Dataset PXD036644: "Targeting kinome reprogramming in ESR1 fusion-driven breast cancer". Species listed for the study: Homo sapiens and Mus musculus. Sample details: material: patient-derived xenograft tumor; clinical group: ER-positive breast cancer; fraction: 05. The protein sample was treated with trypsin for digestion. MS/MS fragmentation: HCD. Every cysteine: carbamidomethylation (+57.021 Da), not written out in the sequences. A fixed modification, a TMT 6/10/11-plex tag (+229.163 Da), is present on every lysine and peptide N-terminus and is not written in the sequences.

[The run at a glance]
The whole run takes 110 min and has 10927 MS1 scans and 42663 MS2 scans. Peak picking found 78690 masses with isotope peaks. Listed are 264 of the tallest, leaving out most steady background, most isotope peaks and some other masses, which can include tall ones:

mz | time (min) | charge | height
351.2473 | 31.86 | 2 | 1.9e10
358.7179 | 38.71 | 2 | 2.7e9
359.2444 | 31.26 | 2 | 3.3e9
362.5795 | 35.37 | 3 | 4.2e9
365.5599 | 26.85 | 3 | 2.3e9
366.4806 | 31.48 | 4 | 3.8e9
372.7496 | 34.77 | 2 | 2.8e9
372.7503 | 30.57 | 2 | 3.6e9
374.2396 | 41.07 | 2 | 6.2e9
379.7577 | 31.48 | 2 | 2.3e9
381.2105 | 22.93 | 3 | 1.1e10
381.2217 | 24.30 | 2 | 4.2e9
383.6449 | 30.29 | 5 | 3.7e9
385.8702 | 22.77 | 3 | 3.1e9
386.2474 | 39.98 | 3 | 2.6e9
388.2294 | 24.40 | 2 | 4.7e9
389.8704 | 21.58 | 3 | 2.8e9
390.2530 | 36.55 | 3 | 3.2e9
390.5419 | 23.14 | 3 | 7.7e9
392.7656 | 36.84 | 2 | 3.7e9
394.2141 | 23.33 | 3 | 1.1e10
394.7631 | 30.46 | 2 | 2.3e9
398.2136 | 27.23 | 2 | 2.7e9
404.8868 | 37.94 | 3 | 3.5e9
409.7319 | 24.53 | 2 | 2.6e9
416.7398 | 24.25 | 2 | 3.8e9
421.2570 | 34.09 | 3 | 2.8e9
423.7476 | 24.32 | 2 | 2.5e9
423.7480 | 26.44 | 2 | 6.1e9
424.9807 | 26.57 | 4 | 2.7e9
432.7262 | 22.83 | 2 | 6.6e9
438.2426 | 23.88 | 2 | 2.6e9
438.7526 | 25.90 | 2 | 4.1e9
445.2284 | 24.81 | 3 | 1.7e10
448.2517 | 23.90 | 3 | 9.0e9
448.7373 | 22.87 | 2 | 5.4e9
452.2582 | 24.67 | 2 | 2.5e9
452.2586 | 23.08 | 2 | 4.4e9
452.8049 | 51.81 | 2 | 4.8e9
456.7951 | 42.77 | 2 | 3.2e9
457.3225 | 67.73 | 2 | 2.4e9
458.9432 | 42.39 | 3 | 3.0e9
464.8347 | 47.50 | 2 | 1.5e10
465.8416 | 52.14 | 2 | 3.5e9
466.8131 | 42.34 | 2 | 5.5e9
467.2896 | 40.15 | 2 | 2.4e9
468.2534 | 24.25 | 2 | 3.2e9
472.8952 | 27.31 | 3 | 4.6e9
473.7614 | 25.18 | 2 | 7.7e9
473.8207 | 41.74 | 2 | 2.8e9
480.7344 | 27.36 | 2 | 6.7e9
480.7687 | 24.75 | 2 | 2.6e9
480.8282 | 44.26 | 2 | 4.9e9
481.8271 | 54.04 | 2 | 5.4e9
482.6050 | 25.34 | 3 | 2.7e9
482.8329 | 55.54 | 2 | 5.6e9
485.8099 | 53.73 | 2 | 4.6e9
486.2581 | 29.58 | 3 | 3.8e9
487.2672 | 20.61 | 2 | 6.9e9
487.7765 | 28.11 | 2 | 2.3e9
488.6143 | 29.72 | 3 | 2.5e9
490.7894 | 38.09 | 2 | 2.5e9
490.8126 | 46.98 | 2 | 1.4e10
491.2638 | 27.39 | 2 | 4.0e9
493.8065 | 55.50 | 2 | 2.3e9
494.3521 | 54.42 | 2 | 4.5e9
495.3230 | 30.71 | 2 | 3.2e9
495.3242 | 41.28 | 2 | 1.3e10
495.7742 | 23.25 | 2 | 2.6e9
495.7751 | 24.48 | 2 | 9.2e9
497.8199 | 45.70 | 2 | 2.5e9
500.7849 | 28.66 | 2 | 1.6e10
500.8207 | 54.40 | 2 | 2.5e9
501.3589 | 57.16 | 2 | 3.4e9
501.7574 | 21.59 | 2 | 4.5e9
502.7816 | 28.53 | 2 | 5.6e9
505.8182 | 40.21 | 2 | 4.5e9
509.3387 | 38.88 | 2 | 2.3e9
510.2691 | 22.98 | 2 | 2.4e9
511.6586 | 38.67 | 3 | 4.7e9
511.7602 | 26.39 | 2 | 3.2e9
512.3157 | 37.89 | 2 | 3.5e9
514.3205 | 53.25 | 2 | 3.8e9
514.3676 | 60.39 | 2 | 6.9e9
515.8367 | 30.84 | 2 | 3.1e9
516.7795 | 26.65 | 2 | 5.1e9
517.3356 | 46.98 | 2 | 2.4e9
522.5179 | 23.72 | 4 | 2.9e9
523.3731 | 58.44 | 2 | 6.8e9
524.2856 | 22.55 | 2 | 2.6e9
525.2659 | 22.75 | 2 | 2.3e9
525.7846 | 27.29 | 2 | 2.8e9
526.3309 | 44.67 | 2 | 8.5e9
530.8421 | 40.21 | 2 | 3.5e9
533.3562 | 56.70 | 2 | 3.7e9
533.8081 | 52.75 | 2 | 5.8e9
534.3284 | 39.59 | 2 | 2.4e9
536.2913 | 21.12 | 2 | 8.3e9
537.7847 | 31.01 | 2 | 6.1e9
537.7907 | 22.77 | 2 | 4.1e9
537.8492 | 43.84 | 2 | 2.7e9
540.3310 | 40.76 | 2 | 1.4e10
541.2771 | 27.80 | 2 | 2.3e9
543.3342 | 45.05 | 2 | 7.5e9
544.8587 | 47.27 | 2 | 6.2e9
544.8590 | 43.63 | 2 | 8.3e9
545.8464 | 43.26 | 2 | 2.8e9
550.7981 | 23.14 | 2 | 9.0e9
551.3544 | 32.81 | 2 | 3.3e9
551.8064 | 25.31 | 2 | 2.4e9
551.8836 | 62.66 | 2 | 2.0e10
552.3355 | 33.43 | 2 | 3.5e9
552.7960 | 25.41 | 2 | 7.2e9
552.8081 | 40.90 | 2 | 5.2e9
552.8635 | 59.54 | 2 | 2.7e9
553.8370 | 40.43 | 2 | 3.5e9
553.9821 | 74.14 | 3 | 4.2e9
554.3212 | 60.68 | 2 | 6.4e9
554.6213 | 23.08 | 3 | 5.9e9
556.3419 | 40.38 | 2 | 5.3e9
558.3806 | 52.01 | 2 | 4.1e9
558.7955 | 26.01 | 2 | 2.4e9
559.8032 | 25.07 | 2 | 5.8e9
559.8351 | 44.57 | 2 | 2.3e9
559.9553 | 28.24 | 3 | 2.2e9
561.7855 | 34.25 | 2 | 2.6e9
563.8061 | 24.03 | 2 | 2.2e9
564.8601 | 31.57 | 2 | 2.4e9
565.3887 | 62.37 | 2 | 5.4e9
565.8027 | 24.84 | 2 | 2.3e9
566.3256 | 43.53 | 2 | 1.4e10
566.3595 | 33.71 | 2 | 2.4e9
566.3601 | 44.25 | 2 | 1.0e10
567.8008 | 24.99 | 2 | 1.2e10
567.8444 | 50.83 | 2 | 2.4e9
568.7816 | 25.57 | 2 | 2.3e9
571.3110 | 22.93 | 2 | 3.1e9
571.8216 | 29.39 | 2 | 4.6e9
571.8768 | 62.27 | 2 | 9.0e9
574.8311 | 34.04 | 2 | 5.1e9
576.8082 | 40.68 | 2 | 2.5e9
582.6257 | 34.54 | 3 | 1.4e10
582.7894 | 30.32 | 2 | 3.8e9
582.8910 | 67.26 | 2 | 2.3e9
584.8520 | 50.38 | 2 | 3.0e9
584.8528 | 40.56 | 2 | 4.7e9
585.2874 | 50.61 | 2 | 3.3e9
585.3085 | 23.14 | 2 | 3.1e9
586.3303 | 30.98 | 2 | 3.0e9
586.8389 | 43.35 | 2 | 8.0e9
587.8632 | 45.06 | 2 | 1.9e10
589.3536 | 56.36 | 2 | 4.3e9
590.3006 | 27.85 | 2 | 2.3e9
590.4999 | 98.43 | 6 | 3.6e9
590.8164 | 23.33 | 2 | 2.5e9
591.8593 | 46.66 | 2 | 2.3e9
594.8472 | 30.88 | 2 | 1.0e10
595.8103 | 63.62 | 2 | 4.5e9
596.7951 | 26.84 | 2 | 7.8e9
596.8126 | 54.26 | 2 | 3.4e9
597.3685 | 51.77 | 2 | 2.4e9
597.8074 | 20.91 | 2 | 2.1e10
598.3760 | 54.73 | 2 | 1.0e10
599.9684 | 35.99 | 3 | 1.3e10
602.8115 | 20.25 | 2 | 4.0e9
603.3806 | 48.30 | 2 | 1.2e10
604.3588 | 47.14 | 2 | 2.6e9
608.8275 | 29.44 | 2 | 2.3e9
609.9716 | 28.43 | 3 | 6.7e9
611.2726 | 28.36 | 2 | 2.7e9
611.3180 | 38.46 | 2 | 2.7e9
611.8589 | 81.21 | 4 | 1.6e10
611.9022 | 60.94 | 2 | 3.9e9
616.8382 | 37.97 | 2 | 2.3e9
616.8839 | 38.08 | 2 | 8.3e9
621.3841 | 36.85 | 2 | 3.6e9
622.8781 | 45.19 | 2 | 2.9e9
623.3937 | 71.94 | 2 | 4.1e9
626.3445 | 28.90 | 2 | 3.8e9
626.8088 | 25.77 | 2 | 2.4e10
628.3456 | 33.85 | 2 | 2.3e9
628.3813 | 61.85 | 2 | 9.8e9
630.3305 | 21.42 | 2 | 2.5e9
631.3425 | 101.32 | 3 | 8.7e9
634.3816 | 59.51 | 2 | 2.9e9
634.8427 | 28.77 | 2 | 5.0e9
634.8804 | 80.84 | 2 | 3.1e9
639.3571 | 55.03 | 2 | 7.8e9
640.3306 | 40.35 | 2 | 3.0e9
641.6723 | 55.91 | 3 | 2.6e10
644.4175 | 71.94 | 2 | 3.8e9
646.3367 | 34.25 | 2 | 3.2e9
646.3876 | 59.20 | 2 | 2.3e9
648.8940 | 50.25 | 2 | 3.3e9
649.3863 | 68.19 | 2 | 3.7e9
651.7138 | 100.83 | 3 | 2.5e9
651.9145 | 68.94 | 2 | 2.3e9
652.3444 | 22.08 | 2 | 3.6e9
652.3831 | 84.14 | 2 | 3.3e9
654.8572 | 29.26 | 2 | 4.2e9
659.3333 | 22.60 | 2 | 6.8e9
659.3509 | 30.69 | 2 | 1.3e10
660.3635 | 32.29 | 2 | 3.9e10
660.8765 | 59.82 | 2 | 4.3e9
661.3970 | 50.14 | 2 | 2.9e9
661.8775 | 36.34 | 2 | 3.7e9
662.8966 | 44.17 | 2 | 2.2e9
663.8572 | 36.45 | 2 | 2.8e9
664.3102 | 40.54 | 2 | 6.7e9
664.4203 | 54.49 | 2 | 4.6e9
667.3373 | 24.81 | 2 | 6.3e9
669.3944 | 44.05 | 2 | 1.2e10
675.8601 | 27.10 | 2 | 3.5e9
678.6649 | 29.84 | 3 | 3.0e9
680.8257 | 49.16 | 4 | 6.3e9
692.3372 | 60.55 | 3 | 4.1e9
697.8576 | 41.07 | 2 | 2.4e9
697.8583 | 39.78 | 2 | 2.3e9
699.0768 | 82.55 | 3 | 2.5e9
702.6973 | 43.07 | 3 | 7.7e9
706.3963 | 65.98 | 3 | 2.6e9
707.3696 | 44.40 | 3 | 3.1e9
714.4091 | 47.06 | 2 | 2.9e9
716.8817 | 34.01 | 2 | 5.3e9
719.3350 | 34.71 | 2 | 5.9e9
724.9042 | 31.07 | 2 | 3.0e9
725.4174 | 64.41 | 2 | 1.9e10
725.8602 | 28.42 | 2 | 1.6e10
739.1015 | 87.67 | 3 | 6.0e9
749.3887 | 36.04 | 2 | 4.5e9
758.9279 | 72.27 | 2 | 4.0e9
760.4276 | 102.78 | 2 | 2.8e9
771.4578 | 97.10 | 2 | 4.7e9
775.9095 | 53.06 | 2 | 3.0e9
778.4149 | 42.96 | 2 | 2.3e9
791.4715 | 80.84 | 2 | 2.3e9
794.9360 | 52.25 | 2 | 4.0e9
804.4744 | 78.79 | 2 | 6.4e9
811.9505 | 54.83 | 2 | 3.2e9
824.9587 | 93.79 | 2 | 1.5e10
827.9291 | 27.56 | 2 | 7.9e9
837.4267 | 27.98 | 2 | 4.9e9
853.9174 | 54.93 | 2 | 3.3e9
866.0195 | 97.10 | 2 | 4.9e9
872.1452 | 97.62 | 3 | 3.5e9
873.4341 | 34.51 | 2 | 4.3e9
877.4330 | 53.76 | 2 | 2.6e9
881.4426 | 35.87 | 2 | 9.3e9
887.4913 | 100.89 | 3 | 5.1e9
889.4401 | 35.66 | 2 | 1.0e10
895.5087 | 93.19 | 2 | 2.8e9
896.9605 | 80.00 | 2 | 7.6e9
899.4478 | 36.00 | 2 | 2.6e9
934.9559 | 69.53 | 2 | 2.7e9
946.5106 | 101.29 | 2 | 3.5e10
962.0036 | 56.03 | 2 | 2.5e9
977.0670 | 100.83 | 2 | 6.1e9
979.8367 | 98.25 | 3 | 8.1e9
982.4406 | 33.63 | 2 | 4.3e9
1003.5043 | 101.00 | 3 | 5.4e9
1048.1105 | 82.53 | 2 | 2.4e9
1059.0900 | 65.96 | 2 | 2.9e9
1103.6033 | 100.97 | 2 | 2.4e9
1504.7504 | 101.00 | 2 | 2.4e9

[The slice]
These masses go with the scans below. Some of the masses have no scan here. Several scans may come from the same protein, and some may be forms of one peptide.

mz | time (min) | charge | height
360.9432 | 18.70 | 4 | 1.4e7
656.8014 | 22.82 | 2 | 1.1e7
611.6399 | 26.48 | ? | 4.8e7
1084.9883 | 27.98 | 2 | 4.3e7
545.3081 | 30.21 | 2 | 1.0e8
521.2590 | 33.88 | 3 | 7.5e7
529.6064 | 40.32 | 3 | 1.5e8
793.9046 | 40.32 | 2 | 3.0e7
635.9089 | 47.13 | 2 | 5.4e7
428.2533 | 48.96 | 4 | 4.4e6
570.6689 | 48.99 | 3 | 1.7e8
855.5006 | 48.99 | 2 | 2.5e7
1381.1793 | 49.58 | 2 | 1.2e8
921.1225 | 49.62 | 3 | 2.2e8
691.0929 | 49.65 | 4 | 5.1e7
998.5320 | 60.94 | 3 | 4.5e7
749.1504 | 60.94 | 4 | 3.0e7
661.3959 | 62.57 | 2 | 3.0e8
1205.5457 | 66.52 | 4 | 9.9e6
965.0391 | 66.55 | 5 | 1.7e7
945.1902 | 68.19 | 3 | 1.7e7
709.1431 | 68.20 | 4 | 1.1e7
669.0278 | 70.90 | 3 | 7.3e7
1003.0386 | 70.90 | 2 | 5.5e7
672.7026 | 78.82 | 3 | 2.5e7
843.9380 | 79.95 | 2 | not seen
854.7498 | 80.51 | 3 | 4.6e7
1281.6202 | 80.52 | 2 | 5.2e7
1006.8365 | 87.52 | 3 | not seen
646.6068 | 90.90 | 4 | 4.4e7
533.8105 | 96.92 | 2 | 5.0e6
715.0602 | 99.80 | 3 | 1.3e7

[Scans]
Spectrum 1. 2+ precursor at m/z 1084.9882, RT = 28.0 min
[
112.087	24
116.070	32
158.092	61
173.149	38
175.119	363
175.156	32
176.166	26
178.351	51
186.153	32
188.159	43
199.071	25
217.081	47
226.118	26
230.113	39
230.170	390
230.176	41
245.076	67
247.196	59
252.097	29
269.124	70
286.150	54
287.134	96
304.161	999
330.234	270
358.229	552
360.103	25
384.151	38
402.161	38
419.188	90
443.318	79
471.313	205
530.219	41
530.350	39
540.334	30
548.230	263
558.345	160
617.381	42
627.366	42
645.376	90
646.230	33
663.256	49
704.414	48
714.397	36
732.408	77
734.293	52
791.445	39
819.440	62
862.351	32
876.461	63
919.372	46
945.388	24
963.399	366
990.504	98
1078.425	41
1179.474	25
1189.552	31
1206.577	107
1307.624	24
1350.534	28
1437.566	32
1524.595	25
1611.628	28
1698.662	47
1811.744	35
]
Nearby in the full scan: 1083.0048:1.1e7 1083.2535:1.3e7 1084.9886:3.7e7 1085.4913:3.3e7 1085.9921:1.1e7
Fragment assignments: y1 175.119; y2 304.161; y3 419.188; y4 548.230; y5 663.256; y6 734.293; y7 862.351; y8 963.399; y9 1078.425; y10 1179.474; y12 1350.534; y13 1437.566; y14 1524.595; y15 1611.628; y16 1698.662; y17 1811.744; b1 358.229; b2 471.313; b3 558.345; b4 645.376; b5 732.408; b6 819.440; b7 876.461; b8 990.504; b10 1206.577; b11 1307.624; y1-NH3 158.092; y2-H2O 286.150; y2-NH3 287.134; y3-NH3 402.161; y4-H2O 530.219; y5-NH3 646.230; y8-H2O 945.388; b3-H2O 540.334; b4-H2O 627.366; b5-H2O 714.397; b10-NH3 1189.552; a1 330.234; a2 443.318; a3 530.350; a4 617.381; a5 704.414; a6 791.445; internal TD-H2O 199.071; internal TD 217.081; internal TQ 230.113; internal DE 245.076; internal DED 360.103; immonium R-NH3 112.087; whole tag 230.170
Putative peptide: QLSSSSGNTDTQADEDER
Est. probability: 0.99
Source protein: CAP-Gly domain-containing linker protein 1 (CLIP1, P30622)

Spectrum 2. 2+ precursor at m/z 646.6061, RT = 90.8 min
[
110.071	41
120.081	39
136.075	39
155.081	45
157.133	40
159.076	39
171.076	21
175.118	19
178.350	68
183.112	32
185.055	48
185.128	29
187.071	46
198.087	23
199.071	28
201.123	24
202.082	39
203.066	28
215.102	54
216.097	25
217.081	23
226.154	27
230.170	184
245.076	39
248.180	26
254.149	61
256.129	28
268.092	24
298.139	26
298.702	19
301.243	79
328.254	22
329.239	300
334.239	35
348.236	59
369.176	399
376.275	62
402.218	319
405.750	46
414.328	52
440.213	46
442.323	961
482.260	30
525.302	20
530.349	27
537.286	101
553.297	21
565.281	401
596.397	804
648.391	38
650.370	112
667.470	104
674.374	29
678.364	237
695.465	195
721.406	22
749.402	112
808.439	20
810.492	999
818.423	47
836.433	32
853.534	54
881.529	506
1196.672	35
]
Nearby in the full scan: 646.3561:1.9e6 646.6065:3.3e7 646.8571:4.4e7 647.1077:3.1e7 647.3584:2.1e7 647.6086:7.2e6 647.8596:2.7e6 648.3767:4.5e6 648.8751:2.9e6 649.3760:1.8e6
Fragment assignments: none made
Putative peptide: unassigned

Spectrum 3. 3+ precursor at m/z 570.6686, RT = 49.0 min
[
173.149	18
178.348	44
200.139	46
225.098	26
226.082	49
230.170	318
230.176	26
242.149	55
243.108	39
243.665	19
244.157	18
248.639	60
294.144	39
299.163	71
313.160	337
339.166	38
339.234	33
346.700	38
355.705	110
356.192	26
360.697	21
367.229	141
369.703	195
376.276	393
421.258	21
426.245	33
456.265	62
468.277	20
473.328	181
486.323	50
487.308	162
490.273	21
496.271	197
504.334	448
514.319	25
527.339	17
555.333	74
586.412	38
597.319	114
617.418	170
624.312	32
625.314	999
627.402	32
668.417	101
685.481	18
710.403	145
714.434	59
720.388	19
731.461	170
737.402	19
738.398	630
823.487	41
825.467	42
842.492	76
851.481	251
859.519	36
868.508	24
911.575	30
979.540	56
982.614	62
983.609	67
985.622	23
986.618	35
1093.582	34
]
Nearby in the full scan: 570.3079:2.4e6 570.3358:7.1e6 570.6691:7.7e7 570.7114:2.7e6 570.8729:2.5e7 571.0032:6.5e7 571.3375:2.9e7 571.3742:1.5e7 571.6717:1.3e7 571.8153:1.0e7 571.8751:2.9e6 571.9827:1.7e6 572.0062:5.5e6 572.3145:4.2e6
Fragment assignments: y1 376.276; y2 504.334; y3 617.418; y4 731.461; y5 859.519; b1 367.229; b2 496.271; b2^2+ 248.639; b3 625.314; b3^2+ 313.160; b4 738.398; b4^2+ 369.703; b5 851.481; b5^2+ 426.245; b6 979.540; b6^2+ 490.273; b7 1093.582; y2-H2O 486.323; y2-NH3 487.308; y2-NH3^2+ 244.157; y4-NH3 714.434; y5-NH3 842.492; b4-H2O 720.388; b4-H2O^2+ 360.697; a1 339.234; a2 468.277; a3 597.319; a4 710.403; a5 823.487; internal LQ 242.149; internal QN 243.108; internal LQN 356.192; whole tag 230.170
Putative peptide: HEEILQNLQK
Est. probability: 0.99
Source protein: CAP-Gly domain-containing linker protein 1 (CLIP1, P30622)

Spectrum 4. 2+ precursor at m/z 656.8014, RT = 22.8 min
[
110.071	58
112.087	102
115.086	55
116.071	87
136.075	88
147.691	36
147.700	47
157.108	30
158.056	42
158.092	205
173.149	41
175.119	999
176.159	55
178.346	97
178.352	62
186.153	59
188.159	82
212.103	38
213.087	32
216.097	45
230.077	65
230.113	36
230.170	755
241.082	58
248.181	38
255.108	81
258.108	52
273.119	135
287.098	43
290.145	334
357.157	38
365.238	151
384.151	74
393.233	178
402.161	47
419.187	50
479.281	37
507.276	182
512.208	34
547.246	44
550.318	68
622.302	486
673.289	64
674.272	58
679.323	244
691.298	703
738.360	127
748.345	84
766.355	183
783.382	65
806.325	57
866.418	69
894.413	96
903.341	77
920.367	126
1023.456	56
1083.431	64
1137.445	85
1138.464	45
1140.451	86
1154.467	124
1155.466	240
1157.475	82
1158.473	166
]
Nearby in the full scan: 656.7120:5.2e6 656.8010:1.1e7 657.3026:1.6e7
Fragment assignments: y1 175.119; y2 290.145; y3 419.187; y4 547.246; y6 691.298; y7 806.325; y8 920.367; b1 393.233; b2 507.276; b3 622.302; b4 679.323; b5 766.355; b6 894.413; b7 1023.456; y1-H2O 157.108; y1-NH3 158.092; y2-NH3 273.119; y3-NH3 402.161; y6-H2O 673.289; y6-NH3 674.272; y8-NH3 903.341; b5-H2O 748.345; a1 365.238; a2 479.281; a5 738.360; a6 866.418; internal SQ 216.097; internal ND 230.077; internal QE-CO 230.113; internal QE 258.108; internal NDG 287.098; immonium R-NH3 112.087; immonium Y 136.075; whole tag 230.170
Putative peptide: YNDGSQEDR
Est. probability: 0.99
Source protein: Chromodomain-helicase-DNA-binding protein 4 (CHD4, Q14839)

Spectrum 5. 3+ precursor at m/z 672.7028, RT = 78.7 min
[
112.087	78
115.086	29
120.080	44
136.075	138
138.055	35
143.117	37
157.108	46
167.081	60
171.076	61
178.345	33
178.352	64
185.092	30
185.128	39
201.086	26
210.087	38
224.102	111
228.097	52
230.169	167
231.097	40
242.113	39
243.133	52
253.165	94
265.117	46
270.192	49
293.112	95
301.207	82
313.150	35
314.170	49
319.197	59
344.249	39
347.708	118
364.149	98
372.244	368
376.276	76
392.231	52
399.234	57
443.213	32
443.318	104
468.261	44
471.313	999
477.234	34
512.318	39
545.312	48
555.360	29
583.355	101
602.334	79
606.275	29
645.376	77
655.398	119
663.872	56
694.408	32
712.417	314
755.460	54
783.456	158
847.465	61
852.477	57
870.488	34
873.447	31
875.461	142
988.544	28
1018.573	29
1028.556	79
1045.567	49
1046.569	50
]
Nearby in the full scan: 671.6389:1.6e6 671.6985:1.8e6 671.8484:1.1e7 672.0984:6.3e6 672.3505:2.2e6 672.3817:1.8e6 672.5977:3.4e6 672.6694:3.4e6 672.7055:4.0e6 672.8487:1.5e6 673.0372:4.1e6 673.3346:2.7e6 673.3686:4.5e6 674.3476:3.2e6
Fragment assignments: none made
Putative peptide: none found

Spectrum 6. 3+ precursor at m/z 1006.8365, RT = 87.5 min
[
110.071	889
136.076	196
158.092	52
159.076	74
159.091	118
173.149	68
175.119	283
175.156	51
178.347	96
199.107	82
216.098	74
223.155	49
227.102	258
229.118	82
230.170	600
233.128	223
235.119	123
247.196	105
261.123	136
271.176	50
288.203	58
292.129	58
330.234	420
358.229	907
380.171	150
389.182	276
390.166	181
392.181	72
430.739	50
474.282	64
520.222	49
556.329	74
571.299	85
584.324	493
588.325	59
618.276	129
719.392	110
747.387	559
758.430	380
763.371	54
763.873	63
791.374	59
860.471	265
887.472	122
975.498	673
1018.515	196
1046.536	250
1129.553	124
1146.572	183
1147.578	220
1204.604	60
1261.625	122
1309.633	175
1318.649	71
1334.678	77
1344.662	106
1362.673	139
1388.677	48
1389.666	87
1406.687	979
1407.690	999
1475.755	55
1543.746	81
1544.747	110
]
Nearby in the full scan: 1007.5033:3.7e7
Fragment assignments: y1 175.119; y2 288.203; y3 474.282; y4 588.325; y6 758.430; y7 887.472; y8 1018.515; y9 1146.572; y10 1309.633; y11 1406.687; y12 1543.746; b1 358.229; b3 584.324; b4 747.387; b5 860.471; b6 975.498; b7 1046.536; b8 1147.578; b9 1204.604; b10 1261.625; b11 1362.673; b12 1475.755; y1-NH3 158.092; y2-NH3 271.176; y4-NH3 571.299; y11-H2O 1388.677; y11-NH3 1389.666; y12-H2O^2+ 763.371; b11-H2O 1344.662; a1 330.234; a3 556.329; a4 719.392; a11 1334.678; internal TG 159.076; internal PE-CO 199.107; internal TGG 216.098; internal PE 227.102; internal LD 229.118; internal PY-CO 233.128; internal HP 235.119; internal PY 261.123; internal YQ 292.129; internal PYQ 389.182; internal PEY 390.166; internal YLD 392.181; internal PYQM 520.222; internal PEYLD 618.276; immonium H 110.071; immonium Y 136.076; immonium W 159.091; whole tag 230.170; y12-H2O^2+ 13C 763.873; y11 13C 1407.690; y12 13C 1544.747
Putative peptide: QPEYLDATGGTLHPYQMEGLNWLR
Est. probability: 0.99
Source protein: Chromodomain-helicase-DNA-binding protein 4 (CHD4, Q14839)

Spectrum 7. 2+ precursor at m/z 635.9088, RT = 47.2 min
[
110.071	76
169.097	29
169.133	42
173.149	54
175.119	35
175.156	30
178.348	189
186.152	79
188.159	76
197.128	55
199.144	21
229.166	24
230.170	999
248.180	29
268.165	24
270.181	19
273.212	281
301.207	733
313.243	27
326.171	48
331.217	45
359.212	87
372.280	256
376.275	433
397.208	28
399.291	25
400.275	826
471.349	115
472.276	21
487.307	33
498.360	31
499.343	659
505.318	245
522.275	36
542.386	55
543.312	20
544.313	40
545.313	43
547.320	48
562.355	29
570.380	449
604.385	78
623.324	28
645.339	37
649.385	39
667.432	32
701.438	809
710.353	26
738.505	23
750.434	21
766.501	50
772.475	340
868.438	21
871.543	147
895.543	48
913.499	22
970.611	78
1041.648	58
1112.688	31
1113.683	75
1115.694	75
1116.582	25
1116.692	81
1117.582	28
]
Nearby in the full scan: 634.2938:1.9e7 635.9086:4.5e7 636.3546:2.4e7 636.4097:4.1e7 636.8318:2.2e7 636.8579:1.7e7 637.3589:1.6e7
Fragment assignments: y1 376.275; y2 505.318; y3 604.385; y4 701.438; y5 772.475; y6 871.543; y7 970.611; b1 301.207; b2 400.275; b3 499.343; b4 570.380; b5 667.432; b6 766.501; b7 895.543; y2-H2O 487.307; a1 273.212; a2 372.280; a3 471.349; a4 542.386; a6 738.505; internal AP 169.097; internal PV-CO 169.133; internal PV 197.128; internal VV 199.144; internal VAP 268.165; internal VVA 270.181; internal PVE 326.171; internal APVE 397.208; whole tag 230.170
Putative peptide: AVVAPVEK
Est. probability: 0.99
Source protein: CAP-Gly domain-containing linker protein 1 (CLIP1, P30622) (or a close relative)

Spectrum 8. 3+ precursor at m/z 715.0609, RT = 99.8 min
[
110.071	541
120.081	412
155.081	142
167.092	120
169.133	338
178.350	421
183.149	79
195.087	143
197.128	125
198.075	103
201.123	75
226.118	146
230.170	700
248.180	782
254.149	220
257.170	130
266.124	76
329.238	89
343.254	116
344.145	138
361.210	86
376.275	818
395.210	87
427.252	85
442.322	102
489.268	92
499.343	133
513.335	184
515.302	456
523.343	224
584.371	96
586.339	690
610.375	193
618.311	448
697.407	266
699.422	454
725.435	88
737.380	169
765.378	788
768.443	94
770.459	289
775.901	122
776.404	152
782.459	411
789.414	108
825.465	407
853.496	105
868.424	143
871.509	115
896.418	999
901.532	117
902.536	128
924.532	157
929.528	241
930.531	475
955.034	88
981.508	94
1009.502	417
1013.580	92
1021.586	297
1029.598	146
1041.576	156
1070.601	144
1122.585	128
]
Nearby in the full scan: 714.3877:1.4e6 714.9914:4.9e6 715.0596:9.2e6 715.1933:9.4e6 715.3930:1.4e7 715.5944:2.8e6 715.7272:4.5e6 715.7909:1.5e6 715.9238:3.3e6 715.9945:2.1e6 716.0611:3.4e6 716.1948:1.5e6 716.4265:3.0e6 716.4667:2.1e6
Fragment assignments: y1 376.275; y2 523.343; y3 610.375; y4 697.407; y5 768.443; y6 825.465; y7 924.532; y8 1021.586; b1 361.210; b2 489.268; b3 618.311; b4 765.378; b5 896.418; b6 1009.502; b7 1122.585; a4 737.380; a5 868.424; a6 981.508; internal PVG 254.149; immonium F 120.081; whole tag 230.170
Putative peptide: MQEFMILPVGASSFK
Est. probability: 0.99
Source protein: Beta-enolase (ENO3, P13929)

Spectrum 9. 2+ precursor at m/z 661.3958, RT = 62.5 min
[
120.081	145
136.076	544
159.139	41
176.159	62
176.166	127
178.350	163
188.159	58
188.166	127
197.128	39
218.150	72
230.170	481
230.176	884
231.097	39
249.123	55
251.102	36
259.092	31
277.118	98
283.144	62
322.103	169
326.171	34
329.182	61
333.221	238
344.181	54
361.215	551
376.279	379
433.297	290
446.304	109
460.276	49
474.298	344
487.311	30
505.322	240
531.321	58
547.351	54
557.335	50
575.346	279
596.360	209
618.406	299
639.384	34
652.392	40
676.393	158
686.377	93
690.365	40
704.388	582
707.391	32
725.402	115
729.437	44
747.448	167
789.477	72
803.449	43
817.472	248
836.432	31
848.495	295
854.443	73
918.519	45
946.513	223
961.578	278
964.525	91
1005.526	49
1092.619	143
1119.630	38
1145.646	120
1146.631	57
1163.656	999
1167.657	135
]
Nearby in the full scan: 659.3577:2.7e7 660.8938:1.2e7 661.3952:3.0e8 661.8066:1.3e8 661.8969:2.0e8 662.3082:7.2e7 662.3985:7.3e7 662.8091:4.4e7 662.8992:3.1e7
Fragment assignments: y1 376.279; y2 505.322; y3 618.406; y4 747.448; y5 848.495; y6 961.578; b1 361.215; b2 474.298; b3 575.346; b4 704.388; b5 817.472; b6 946.513; y2-H2O 487.311; y4-H2O 729.437; b3-H2O 557.335; b4-H2O 686.377; a1 333.221; a2 446.304; a3 547.351; a4 676.393; a5 789.477; a6 918.519; parent-H2O^2+ 652.392; internal TE 231.097; internal LTE-H2O 326.171; internal LTE 344.181; whole tag 230.170
Putative peptide: MLTELEK
Est. probability: 0.90
Source protein: Protein S100-A8 (S100A8, P05109)

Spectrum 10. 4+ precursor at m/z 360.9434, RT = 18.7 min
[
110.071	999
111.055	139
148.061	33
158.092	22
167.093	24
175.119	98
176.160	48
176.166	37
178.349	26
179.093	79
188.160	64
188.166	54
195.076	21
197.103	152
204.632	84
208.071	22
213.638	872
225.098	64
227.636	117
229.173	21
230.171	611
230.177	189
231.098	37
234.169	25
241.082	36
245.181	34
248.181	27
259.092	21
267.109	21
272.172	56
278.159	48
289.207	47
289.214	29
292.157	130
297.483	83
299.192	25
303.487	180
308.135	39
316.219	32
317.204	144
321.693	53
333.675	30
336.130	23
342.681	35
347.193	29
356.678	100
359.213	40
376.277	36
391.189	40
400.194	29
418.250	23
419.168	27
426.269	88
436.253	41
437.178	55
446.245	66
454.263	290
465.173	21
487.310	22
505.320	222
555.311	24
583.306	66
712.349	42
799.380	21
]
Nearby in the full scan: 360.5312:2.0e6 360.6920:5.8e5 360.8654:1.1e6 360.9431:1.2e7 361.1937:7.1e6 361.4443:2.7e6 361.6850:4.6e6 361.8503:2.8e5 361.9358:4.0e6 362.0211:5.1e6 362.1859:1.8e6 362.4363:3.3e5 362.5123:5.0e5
Fragment assignments: y1 148.061; y2 505.320; y3^2+ 321.693; b1 317.204; b2 454.263; b2^2+ 227.636; b3 583.306; b3^2+ 292.157; b4 712.349; b4^2+ 356.678; b5 799.380; b5^2+ 400.194; y2-H2O 487.310; b2-H2O 436.253; b5-H2O^2+ 391.189; a1 289.207; a2 426.269; a3 555.311; internal SH-CO 197.103; internal SH 225.098; internal EE-CO 231.098; internal EE-H2O 241.082; internal EE 259.092; internal HE 267.109; immonium H 110.071; whole tag 230.171
Putative peptide: SHEESHKE
Est. probability: 0.99
Source protein: Protein S100-A8 (S100A8, P05109)

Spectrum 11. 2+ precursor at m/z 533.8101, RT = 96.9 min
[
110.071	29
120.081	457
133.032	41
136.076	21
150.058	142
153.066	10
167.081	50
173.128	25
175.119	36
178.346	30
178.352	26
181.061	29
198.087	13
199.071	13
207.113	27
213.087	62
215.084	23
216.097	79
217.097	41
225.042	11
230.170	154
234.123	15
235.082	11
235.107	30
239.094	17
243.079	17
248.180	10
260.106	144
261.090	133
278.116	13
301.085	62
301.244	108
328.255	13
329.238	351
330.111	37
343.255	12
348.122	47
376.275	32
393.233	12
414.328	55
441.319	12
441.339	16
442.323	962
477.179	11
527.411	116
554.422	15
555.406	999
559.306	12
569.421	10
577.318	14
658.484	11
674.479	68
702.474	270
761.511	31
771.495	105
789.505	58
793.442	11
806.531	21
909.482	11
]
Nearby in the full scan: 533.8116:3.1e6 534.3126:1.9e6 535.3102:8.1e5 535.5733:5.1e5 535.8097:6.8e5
Fragment assignments: y1 150.058; y2 278.116; b1 329.238; b2 442.323; b3 555.406; b4 702.474; b5 789.505; y2-H2O 260.106; y2-NH3 261.090; y3-NH3 348.122; b5-H2O 771.495; a1 301.244; a2 414.328; a3 527.411; a4 674.479; a5 761.511; internal SQ-H2O 198.087; internal FS-CO 207.113; internal SQ 216.097; internal FS-H2O 217.097; internal FS 235.107; immonium F 120.081; whole tag 230.170
Putative peptide: VLIFSQM
Est. probability: 0.98
Source protein: Chromodomain-helicase-DNA-binding protein 4 (CHD4, Q14839) (or a close relative)

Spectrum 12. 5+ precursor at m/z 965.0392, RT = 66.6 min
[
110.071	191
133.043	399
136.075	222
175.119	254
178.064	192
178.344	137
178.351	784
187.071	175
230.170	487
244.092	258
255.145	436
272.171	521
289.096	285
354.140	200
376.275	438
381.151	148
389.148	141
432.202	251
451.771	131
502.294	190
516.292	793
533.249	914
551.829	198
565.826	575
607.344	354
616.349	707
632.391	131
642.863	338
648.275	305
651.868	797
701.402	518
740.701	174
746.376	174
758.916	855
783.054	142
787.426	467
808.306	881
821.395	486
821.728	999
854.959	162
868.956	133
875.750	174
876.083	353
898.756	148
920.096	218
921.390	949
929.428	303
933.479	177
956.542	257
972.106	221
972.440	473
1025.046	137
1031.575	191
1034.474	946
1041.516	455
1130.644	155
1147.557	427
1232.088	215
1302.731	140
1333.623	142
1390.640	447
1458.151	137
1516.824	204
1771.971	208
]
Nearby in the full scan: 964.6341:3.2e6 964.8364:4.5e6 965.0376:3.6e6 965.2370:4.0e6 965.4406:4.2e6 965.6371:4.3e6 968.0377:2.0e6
Fragment assignments: y1 175.119; y2 272.171; y3 432.202; y4 533.249; y5 648.275; y6 808.306; y7 921.390; y8 1034.474; y9 1147.557; y11 1333.623; y12 1390.640; b4^2+ 451.771; b5 1031.575; b5^2+ 516.292; b6 1130.644; b6^2+ 565.826; b7^2+ 616.349; b8 1302.731; b8^2+ 651.868; b9^2+ 701.402; b10 1516.824; b10^2+ 758.916; b11^2+ 787.426; b12^2+ 868.956; b13^2+ 933.479; b15^2+ 1041.516; b17^3+ 783.054; b18^3+ 821.395; b19^3+ 875.750; b21^3+ 972.106; y2-NH3 255.145; b7-H2O^2+ 607.344; b8-H2O^2+ 642.863; internal GE 187.071; internal QD 244.092; internal CQ 289.096; internal TDH 354.140; internal DHQ 381.151; internal CEV 389.148; immonium H 110.071; immonium C(cam) 133.043; immonium Y 136.075; whole tag 230.170; b18^3+ 13C 821.728; b19^3+ 13C 876.083; b21^3+ 13C 972.440
Putative peptide: KGEEEVTAVDGYETDHQDYCEVCQQGGEIILCDTCPR via the M+2 peak
Est. probability: 0.65
Next best: KGEEEVTAVDGYETDHQ(deam)DYCEVCQQGGEIILCDTCPR via the M+1 peak 0.35
The 1 Da shift has two readings: isotope or deamidation.
Source protein: Chromodomain-helicase-DNA-binding protein 4 (CHD4, Q14839)

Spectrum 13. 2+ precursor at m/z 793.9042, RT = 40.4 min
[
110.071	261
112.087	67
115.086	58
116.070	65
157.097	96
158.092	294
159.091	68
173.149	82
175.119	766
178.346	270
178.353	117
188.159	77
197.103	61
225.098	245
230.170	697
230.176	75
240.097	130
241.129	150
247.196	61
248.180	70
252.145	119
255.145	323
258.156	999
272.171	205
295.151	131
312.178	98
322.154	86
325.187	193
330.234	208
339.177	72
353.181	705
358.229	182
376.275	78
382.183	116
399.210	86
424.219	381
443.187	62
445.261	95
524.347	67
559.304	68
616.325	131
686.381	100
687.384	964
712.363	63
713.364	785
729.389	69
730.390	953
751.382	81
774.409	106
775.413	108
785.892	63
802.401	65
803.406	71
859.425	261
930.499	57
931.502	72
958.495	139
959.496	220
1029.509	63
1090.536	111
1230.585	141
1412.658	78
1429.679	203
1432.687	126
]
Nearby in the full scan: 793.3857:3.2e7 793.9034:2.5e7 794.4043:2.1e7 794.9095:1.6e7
Fragment assignments: y1 175.119; y2 312.178; y3 399.210; b1 358.229; b2 445.261; b3 559.304; b4 616.325; b5 802.401; b6 859.425; b7 958.495; y1-NH3 158.092; y2-NH3 295.151; y3-NH3 382.183; a1 330.234; a5 774.409; a7 930.499; immonium H 110.071; immonium R-NH3 112.087; immonium W 159.091; whole tag 230.170
Putative peptide: QSNGWGVMVSHR
Est. probability: 0.99
Source protein: Beta-enolase (ENO3, P13929) (or a close relative)

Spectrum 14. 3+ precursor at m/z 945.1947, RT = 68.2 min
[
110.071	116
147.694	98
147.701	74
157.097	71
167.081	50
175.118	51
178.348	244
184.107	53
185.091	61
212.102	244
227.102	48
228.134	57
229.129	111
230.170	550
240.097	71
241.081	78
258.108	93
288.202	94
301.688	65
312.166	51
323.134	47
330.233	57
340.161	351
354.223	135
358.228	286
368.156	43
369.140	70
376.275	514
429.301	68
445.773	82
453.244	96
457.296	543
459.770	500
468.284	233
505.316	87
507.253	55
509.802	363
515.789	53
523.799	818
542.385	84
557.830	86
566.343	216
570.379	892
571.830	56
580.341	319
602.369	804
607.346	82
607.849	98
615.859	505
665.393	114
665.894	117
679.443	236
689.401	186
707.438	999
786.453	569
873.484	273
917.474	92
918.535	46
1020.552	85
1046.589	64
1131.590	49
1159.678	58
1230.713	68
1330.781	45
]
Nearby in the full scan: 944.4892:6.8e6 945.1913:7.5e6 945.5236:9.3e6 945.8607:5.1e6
Fragment assignments: y1 376.275; y2 505.316; y3 602.369; y3^2+ 301.688; y4 689.401; y5 786.453; y6 873.484; y7 1020.552; b1 358.228; b2 457.296; b3 570.379; b4 707.438; b4^2+ 354.223; b6 918.535; b6^2+ 459.770; b7 1046.589; b7^2+ 523.799; b8 1159.678; b8^2+ 580.341; b9 1230.713; b9^2+ 615.859; b10^2+ 665.393; y8-NH3 1131.590; b8-NH3^2+ 571.830; b9-NH3^2+ 607.346; a1 330.233; a2 429.301; a3 542.385; a4 679.443; internal SP-CO 157.097; internal SP-H2O 167.081; internal PN-CO 184.107; internal SP 185.091; internal PN 212.102; internal PE 227.102; internal VQ 228.134; internal QE-H2O 240.097; internal QE 258.108; internal PNQ 340.161; internal PNQI 453.244; immonium H 110.071; whole tag 230.170; b9-NH3^2+ 13C 607.849; b10^2+ 13C 665.894
Putative peptide: QVIHPNQIAVVQEQFSPSPEK
Est. probability: 0.99
Source protein: Citramalyl-CoA lyase, mitochondrial (CLYBL, Q8N0X4)

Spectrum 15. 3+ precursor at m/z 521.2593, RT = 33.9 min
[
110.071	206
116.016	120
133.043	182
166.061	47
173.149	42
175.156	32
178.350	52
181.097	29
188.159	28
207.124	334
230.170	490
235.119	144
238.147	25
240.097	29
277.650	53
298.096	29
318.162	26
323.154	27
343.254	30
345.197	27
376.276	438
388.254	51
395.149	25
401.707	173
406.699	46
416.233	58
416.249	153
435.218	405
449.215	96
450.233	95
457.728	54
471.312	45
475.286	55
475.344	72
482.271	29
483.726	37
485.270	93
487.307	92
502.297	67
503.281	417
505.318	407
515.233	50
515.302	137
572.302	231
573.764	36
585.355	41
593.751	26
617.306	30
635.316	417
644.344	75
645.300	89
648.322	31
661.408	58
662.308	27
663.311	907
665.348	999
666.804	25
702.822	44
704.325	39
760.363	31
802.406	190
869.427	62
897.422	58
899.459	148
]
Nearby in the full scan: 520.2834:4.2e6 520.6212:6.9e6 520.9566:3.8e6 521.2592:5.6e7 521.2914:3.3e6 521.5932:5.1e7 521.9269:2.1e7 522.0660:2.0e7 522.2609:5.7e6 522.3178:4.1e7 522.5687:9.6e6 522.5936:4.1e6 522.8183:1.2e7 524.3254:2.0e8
Fragment assignments: y1 376.276; y2 505.318; y3 665.348; y4 802.406; y4^2+ 401.707; y5 899.459; y5^2+ 450.233; y7^2+ 573.764; b1 416.249; b2 503.281; b3 663.311; b4 760.363; b5 897.422; b5^2+ 449.215; b7^2+ 593.751; y2-H2O 487.307; y3-NH3 648.322; b2-H2O 485.270; b3-H2O 645.300; a1 388.254; a2 475.286; a3 635.316; a5 869.427; internal PH-CO 207.124; internal PH 235.119; internal HC 298.096; internal CPH 395.149; immonium H 110.071; immonium C(cam) 133.043; whole tag 230.170
Putative peptide: WSCPHCEK
Est. probability: 0.99
Source protein: Chromodomain-helicase-DNA-binding protein 4 (CHD4, Q14839) (or a close relative)

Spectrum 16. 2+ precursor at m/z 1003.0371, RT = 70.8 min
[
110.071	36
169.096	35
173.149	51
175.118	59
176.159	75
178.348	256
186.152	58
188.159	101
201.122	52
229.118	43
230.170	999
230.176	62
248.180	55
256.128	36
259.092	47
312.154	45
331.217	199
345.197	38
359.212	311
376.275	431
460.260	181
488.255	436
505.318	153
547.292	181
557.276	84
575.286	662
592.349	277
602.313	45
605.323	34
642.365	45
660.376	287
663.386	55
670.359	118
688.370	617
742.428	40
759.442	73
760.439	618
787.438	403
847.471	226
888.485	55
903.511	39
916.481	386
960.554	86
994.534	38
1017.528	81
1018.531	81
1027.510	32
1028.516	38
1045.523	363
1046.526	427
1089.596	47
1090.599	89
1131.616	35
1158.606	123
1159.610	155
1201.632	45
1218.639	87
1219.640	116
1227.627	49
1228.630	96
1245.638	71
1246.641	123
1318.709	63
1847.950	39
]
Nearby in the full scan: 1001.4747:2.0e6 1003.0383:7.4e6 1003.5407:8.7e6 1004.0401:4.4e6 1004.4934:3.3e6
Fragment assignments: y1 376.275; y2 505.318; y3 592.349; y4 663.386; y5 760.439; y6 847.471; y7 960.554; y8 1089.596; y9 1218.639; b1 359.212; b2 488.255; b3 575.286; b4 688.370; b5 787.438; b6 916.481; b7 1045.523; b8 1158.606; b9 1245.638; y5-H2O 742.428; b3-H2O 557.276; b4-H2O 670.359; b7-H2O 1027.510; b9-H2O 1227.627; a1 331.217; a2 460.260; a3 547.292; a4 660.376; a5 759.442; a6 888.485; a7 1017.528; parent-NH3^2+ 994.534; internal PA 169.096; internal SL 201.122; internal VE 229.118; internal SPA 256.128; internal EE 259.092; whole tag 230.170; a7 13C 1018.531; b7-H2O 13C 1028.516; b7 13C 1046.526; b8 13C 1159.610; y9 13C 1219.640
Putative peptide: EESLVEELSPASEK
Est. probability: 0.99
Source protein: Bcl-2-like protein 13 (BCL2L13, Q9BXK5)

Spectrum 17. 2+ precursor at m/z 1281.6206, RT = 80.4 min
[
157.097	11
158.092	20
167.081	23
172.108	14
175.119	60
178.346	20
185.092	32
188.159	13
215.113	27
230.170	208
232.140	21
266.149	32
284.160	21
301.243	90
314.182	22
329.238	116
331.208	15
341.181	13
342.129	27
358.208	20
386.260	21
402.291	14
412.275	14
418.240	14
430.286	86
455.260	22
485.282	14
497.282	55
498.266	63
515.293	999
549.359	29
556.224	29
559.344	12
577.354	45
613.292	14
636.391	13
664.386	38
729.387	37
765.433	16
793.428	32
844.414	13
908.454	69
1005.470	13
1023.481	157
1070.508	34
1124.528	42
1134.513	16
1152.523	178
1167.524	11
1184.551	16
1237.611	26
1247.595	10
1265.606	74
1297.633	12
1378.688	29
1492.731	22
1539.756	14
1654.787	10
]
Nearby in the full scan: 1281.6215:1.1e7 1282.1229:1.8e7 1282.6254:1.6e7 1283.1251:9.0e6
Fragment assignments: y1 175.119; y2 232.140; y3 331.208; y4 418.240; y5 515.293; y7 729.387; y8 844.414; y10 1070.508; y11 1184.551; y12 1297.633; y14 1539.756; y15 1654.787; b1 329.238; b2 430.286; b3 577.354; b4 664.386; b5 793.428; b6 908.454; b7 1023.481; b8 1152.523; b9 1265.606; b10 1378.688; b11 1492.731; y1-NH3 158.092; y2-NH3 215.113; y3-NH3 314.182; y5-H2O 497.282; y5-NH3 498.266; y6-NH3 613.292; y11-NH3 1167.524; b2-H2O 412.275; b3-H2O 559.344; b7-H2O 1005.470; b8-H2O 1134.513; b9-H2O 1247.595; a1 301.243; a2 402.291; a3 549.359; a4 636.391; a5 765.433; a8 1124.528; a9 1237.611; internal VG 157.097; internal PS-H2O 167.081; internal PS 185.092; internal PSV-H2O 266.149; internal PSV 284.160; internal PSVG 341.181; internal PED 342.129; internal PEDVD 556.224; whole tag 230.170
Putative peptide: VTFSEDDEIINPEDVDPSVGR
Est. probability: 0.99
Source protein: Nuclear inhibitor of protein phosphatase 1 (PPP1R8, Q12972)

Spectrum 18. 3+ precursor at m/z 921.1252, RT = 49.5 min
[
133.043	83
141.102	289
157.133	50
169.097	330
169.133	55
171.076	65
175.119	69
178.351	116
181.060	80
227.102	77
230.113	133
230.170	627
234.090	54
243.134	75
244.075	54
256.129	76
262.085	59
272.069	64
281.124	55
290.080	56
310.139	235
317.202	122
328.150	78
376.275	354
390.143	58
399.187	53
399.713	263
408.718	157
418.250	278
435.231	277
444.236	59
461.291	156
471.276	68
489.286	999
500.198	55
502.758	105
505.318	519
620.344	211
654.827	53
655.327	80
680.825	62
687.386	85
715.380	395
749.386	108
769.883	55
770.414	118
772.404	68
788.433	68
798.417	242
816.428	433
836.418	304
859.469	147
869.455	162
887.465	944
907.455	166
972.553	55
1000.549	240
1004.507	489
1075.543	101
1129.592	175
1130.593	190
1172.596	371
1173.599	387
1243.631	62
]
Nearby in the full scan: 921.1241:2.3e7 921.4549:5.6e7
Fragment assignments: y1 376.275; y2 505.318; y3 620.344; y4 749.386; y5 836.418; y6 907.455; y7 1004.507; y7^2+ 502.758; y8 1075.543; y9 1172.596; y10 1243.631; b1 317.202; b2 418.250; b3 489.286; b5 715.380; b6 816.428; b7 887.465; b8 1000.549; b9 1129.592; b3-H2O 471.276; b6-H2O 798.417; b7-H2O 869.455; a3 461.291; a5 687.386; a6 788.433; a7 859.469; a8 972.553; internal AP-CO 141.102; internal AP 169.097; internal PE 227.102; internal TQ 230.113; internal CT-CO 234.090; internal IE 243.134; internal CT-H2O 244.075; internal PAS 256.129; internal CT 262.085; internal EC-H2O 272.069; internal EC 290.080; internal PET-H2O 310.139; internal PET 328.150; internal CTQ 390.143; internal TAPE 399.187; internal PASED 500.198; immonium C(cam) 133.043; whole tag 230.170; b9 13C 1130.593; y9 13C 1173.599
Putative peptide: STAPETAIECTQAPAPASEDEK
Est. probability: 0.99
Source protein: Chromodomain-helicase-DNA-binding protein 4 (CHD4, Q14839)

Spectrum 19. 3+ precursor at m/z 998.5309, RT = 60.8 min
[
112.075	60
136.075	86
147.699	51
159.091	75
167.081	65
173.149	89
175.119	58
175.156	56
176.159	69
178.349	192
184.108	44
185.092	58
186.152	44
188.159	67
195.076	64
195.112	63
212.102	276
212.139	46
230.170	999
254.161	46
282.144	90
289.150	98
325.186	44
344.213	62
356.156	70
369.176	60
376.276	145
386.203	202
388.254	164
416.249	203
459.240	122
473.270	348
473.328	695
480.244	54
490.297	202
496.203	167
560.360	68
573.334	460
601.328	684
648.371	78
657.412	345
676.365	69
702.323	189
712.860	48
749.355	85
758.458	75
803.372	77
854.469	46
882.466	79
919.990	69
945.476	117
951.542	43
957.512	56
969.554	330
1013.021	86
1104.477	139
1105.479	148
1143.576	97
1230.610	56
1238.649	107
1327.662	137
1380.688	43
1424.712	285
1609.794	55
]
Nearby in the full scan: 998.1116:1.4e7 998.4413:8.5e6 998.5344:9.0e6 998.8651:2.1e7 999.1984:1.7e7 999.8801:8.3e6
Fragment assignments: y1 376.276; y2 473.328; y3 560.360; y4 657.412; y5 758.458; y7 969.554; y16^2+ 957.512; b1 416.249; b2 473.270; b3 601.328; b6 882.466; b15^2+ 919.990; b17^2+ 1013.021; y7-H2O 951.542; a1 388.254; a3 573.334; a6 854.469; internal PS-H2O 167.081; internal PN-CO 184.108; internal PS 185.092; internal PP 195.112; internal PN 212.102; internal PR 254.161; internal PPS 282.144; internal PPSPT 480.244; internal PPDAD 496.203; immonium W 159.091; whole tag 230.170
Putative peptide: WGQPPSPTPVPRPPDADPNTPSPK
Est. probability: 0.99
Source protein: Chromodomain-helicase-DNA-binding protein 4 (CHD4, Q14839)

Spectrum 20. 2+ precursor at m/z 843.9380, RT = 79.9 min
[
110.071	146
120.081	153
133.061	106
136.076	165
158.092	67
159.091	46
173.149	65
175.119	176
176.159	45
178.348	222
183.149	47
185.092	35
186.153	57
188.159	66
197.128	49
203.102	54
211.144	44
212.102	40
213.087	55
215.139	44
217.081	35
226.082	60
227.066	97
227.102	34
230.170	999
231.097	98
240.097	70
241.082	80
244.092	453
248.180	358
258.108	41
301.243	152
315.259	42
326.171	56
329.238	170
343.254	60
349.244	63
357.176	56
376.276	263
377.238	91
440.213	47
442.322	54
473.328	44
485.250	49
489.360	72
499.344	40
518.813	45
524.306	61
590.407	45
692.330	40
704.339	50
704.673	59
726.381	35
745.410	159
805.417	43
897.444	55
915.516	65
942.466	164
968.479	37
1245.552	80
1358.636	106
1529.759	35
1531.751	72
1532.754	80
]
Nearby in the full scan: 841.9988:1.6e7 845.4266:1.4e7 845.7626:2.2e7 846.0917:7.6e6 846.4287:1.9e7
Fragment assignments: y1 175.119; y3 485.250; y8 942.466; y11 1245.552; y12 1358.636; b1 329.238; b2 442.322; b3 499.344; b5 745.410; b7 915.516; y1-NH3 158.092; a1 301.243; internal DVAA 357.176; immonium F 120.081; immonium Y 136.076; whole tag 230.170
Putative peptide: VIGMDVAASEFYR
Est. probability: 0.99
Source protein: Beta-enolase (ENO3, P13929) (or a close relative)

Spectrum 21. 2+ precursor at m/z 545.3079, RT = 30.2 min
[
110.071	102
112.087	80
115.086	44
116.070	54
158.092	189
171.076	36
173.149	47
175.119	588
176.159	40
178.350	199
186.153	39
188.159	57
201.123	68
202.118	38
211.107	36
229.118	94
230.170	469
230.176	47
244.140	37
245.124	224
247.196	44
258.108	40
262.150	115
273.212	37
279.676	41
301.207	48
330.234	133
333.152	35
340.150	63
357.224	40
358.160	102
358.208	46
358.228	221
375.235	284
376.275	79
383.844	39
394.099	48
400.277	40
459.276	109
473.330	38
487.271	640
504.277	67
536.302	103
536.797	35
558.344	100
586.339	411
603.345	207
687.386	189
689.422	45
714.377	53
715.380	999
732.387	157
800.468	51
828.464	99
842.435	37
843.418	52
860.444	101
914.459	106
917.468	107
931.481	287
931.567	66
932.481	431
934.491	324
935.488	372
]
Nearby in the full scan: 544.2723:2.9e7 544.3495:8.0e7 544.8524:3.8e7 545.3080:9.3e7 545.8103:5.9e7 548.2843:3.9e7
Fragment assignments: y1 175.119; y2 262.150; y3 375.235; y4 504.277; y5 603.345; y6 732.387; b1 358.228; b2 487.271; b3 586.339; b4 715.380; b5 828.464; y1-NH3 158.092; y2-H2O 244.140; y2-NH3 245.124; y3-H2O 357.224; y3-NH3 358.208; y6-H2O 714.377; a1 330.234; a2 459.276; a3 558.344; a4 687.386; a5 800.468; parent-H2O^2+ 536.302; parent-NH3^2+ 536.797; internal IS 201.123; internal EV-H2O 211.107; internal EV 229.118; internal EVE-H2O 340.150; internal EVE 358.160; immonium R-NH3 112.087; whole tag 230.170
Putative peptide: QEVEISR
Est. probability: 0.99
Source protein: Ubiquitin carboxyl-terminal hydrolase 10 (USP10, Q14694)

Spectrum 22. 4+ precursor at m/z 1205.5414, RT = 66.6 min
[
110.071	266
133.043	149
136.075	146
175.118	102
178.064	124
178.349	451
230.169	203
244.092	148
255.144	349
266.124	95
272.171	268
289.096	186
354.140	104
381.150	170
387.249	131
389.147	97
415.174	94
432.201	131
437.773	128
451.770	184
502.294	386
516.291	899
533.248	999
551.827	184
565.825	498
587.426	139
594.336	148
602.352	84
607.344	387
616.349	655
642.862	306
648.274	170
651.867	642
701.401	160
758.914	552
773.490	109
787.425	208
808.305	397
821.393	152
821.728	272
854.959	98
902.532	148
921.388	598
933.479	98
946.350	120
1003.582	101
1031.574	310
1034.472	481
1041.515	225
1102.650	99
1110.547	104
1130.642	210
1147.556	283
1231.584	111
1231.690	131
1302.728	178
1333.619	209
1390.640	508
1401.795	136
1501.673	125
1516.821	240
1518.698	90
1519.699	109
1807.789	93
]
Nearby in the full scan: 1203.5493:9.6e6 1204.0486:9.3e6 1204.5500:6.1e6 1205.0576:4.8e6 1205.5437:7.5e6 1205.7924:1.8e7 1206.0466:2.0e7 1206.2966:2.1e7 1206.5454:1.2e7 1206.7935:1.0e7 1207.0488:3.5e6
Fragment assignments: y1 175.118; y2 272.171; y3 432.201; y4 533.248; y5 648.274; y6 808.305; y7 921.388; y8 1034.472; y9 1147.556; y11 1333.619; y12 1390.640; y13 1518.698; b1 587.426; b3 773.490; b3^2+ 387.249; b4 902.532; b4^2+ 451.770; b5 1031.574; b5^2+ 516.291; b6 1130.642; b6^2+ 565.825; b7 1231.690; b7^2+ 616.349; b8 1302.728; b8^2+ 651.867; b9 1401.795; b9^2+ 701.401; b10 1516.821; b10^2+ 758.914; b11^2+ 787.425; b13^2+ 933.479; b15^2+ 1041.515; b18^2+ 1231.584; b18^3+ 821.393; y2-NH3 255.144; y3-NH3 415.174; y13-NH3 1501.673; b7-H2O^2+ 607.344; b8-H2O^2+ 642.862; a5 1003.582; a6 1102.650; internal QD 244.092; internal HQ 266.124; internal CQ 289.096; internal TDH 354.140; internal DHQ 381.150; internal CEV 389.147; immonium H 110.071; immonium C(cam) 133.043; immonium Y 136.075; whole tag 230.169; b18^3+ 13C 821.728; y13 13C 1519.699
Putative peptide: KGEEEVTAVDGYETDHQDYCEVCQQGGEIILCDTCPR
Est. probability: 0.99
Source protein: Chromodomain-helicase-DNA-binding protein 4 (CHD4, Q14839)

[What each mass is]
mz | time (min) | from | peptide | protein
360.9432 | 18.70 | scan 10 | SHEESHKE | S100A8
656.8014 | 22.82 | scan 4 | YNDGSQEDR | CHD4
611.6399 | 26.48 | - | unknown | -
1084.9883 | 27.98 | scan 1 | QLSSSSGNTDTQADEDER | CLIP1
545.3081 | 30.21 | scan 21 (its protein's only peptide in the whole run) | QEVEISR | USP10 (rests on one peptide)
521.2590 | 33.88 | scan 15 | WSCPHCEK | CHD4 (or a close relative)
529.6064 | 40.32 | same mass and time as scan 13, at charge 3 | QSNGWGVMVSHR | ENO3 (or a close relative)
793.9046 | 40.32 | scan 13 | QSNGWGVMVSHR | ENO3 (or a close relative)
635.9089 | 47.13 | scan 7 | AVVAPVEK | CLIP1 (or a close relative)
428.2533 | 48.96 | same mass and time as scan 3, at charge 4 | HEEILQNLQK | CLIP1
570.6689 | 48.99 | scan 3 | HEEILQNLQK | CLIP1
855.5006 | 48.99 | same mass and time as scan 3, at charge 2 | HEEILQNLQK | CLIP1
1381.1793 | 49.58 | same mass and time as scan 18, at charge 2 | STAPETAIECTQAPAPASEDEK | CHD4
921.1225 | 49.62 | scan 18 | STAPETAIECTQAPAPASEDEK | CHD4
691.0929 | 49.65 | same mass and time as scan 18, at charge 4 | STAPETAIECTQAPAPASEDEK | CHD4
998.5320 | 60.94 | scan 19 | WGQPPSPTPVPRPPDADPNTPSPK | CHD4
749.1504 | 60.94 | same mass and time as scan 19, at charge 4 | WGQPPSPTPVPRPPDADPNTPSPK | CHD4
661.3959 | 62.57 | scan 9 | MLTELEK | S100A8
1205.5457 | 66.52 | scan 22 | KGEEEVTAVDGYETDHQDYCEVCQQGGEIILCDTCPR | CHD4
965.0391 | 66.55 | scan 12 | KGEEEVTAVDGYETDHQDYCEVCQQGGEIILCDTCPR via the M+2 peak (uncertain) | CHD4
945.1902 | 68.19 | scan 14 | QVIHPNQIAVVQEQFSPSPEK | CLYBL
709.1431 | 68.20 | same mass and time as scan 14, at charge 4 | QVIHPNQIAVVQEQFSPSPEK | CLYBL
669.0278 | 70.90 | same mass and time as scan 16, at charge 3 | EESLVEELSPASEK | BCL2L13
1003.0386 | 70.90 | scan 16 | EESLVEELSPASEK | BCL2L13
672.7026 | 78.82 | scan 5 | unknown | -
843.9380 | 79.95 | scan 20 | VIGMDVAASEFYR | ENO3 (or a close relative)
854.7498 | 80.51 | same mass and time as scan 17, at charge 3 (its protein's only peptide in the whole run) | VTFSEDDEIINPEDVDPSVGR | PPP1R8 (rests on one peptide)
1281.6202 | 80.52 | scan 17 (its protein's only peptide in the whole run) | VTFSEDDEIINPEDVDPSVGR | PPP1R8 (rests on one peptide)
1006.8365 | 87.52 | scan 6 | QPEYLDATGGTLHPYQMEGLNWLR | CHD4
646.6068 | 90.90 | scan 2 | unknown | -
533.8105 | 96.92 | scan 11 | VLIFSQM | CHD4 (or a close relative)
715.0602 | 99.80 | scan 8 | MQEFMILPVGASSFK | ENO3

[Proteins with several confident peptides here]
- Scans 1, 3 and 7: 3 peptides of CAP-Gly domain-containing linker protein 1 (CLIP1, P30622). These scans cover residues 28-35, 1040-1049 and 1300-1317 of its 1438 residues. 1 of the peptides could also come from a close relative.
- Scans 4, 6, 11, 12, 15, 18, 19 and 22: 7 peptides of Chromodomain-helicase-DNA-binding protein 4 (CHD4, Q14839). These scans cover residues 354-390, 409-416, 510-533, 715-738, 1069-1075, 1345-1353 and 1585-1606 of its 1912 residues. 2 of the peptides could also come from a close relative.
- Scans 8, 13 and 20: 3 peptides of Beta-enolase (ENO3, P13929). These scans cover residues 165-179, 241-253 and 361-372 of its 434 residues. 2 of the peptides could also come from a close relative.
- Scans 9 and 10: 2 peptides of Protein S100-A8 (S100A8, P05109). These scans cover residues 1-7 and 86-93 of its 93 residues.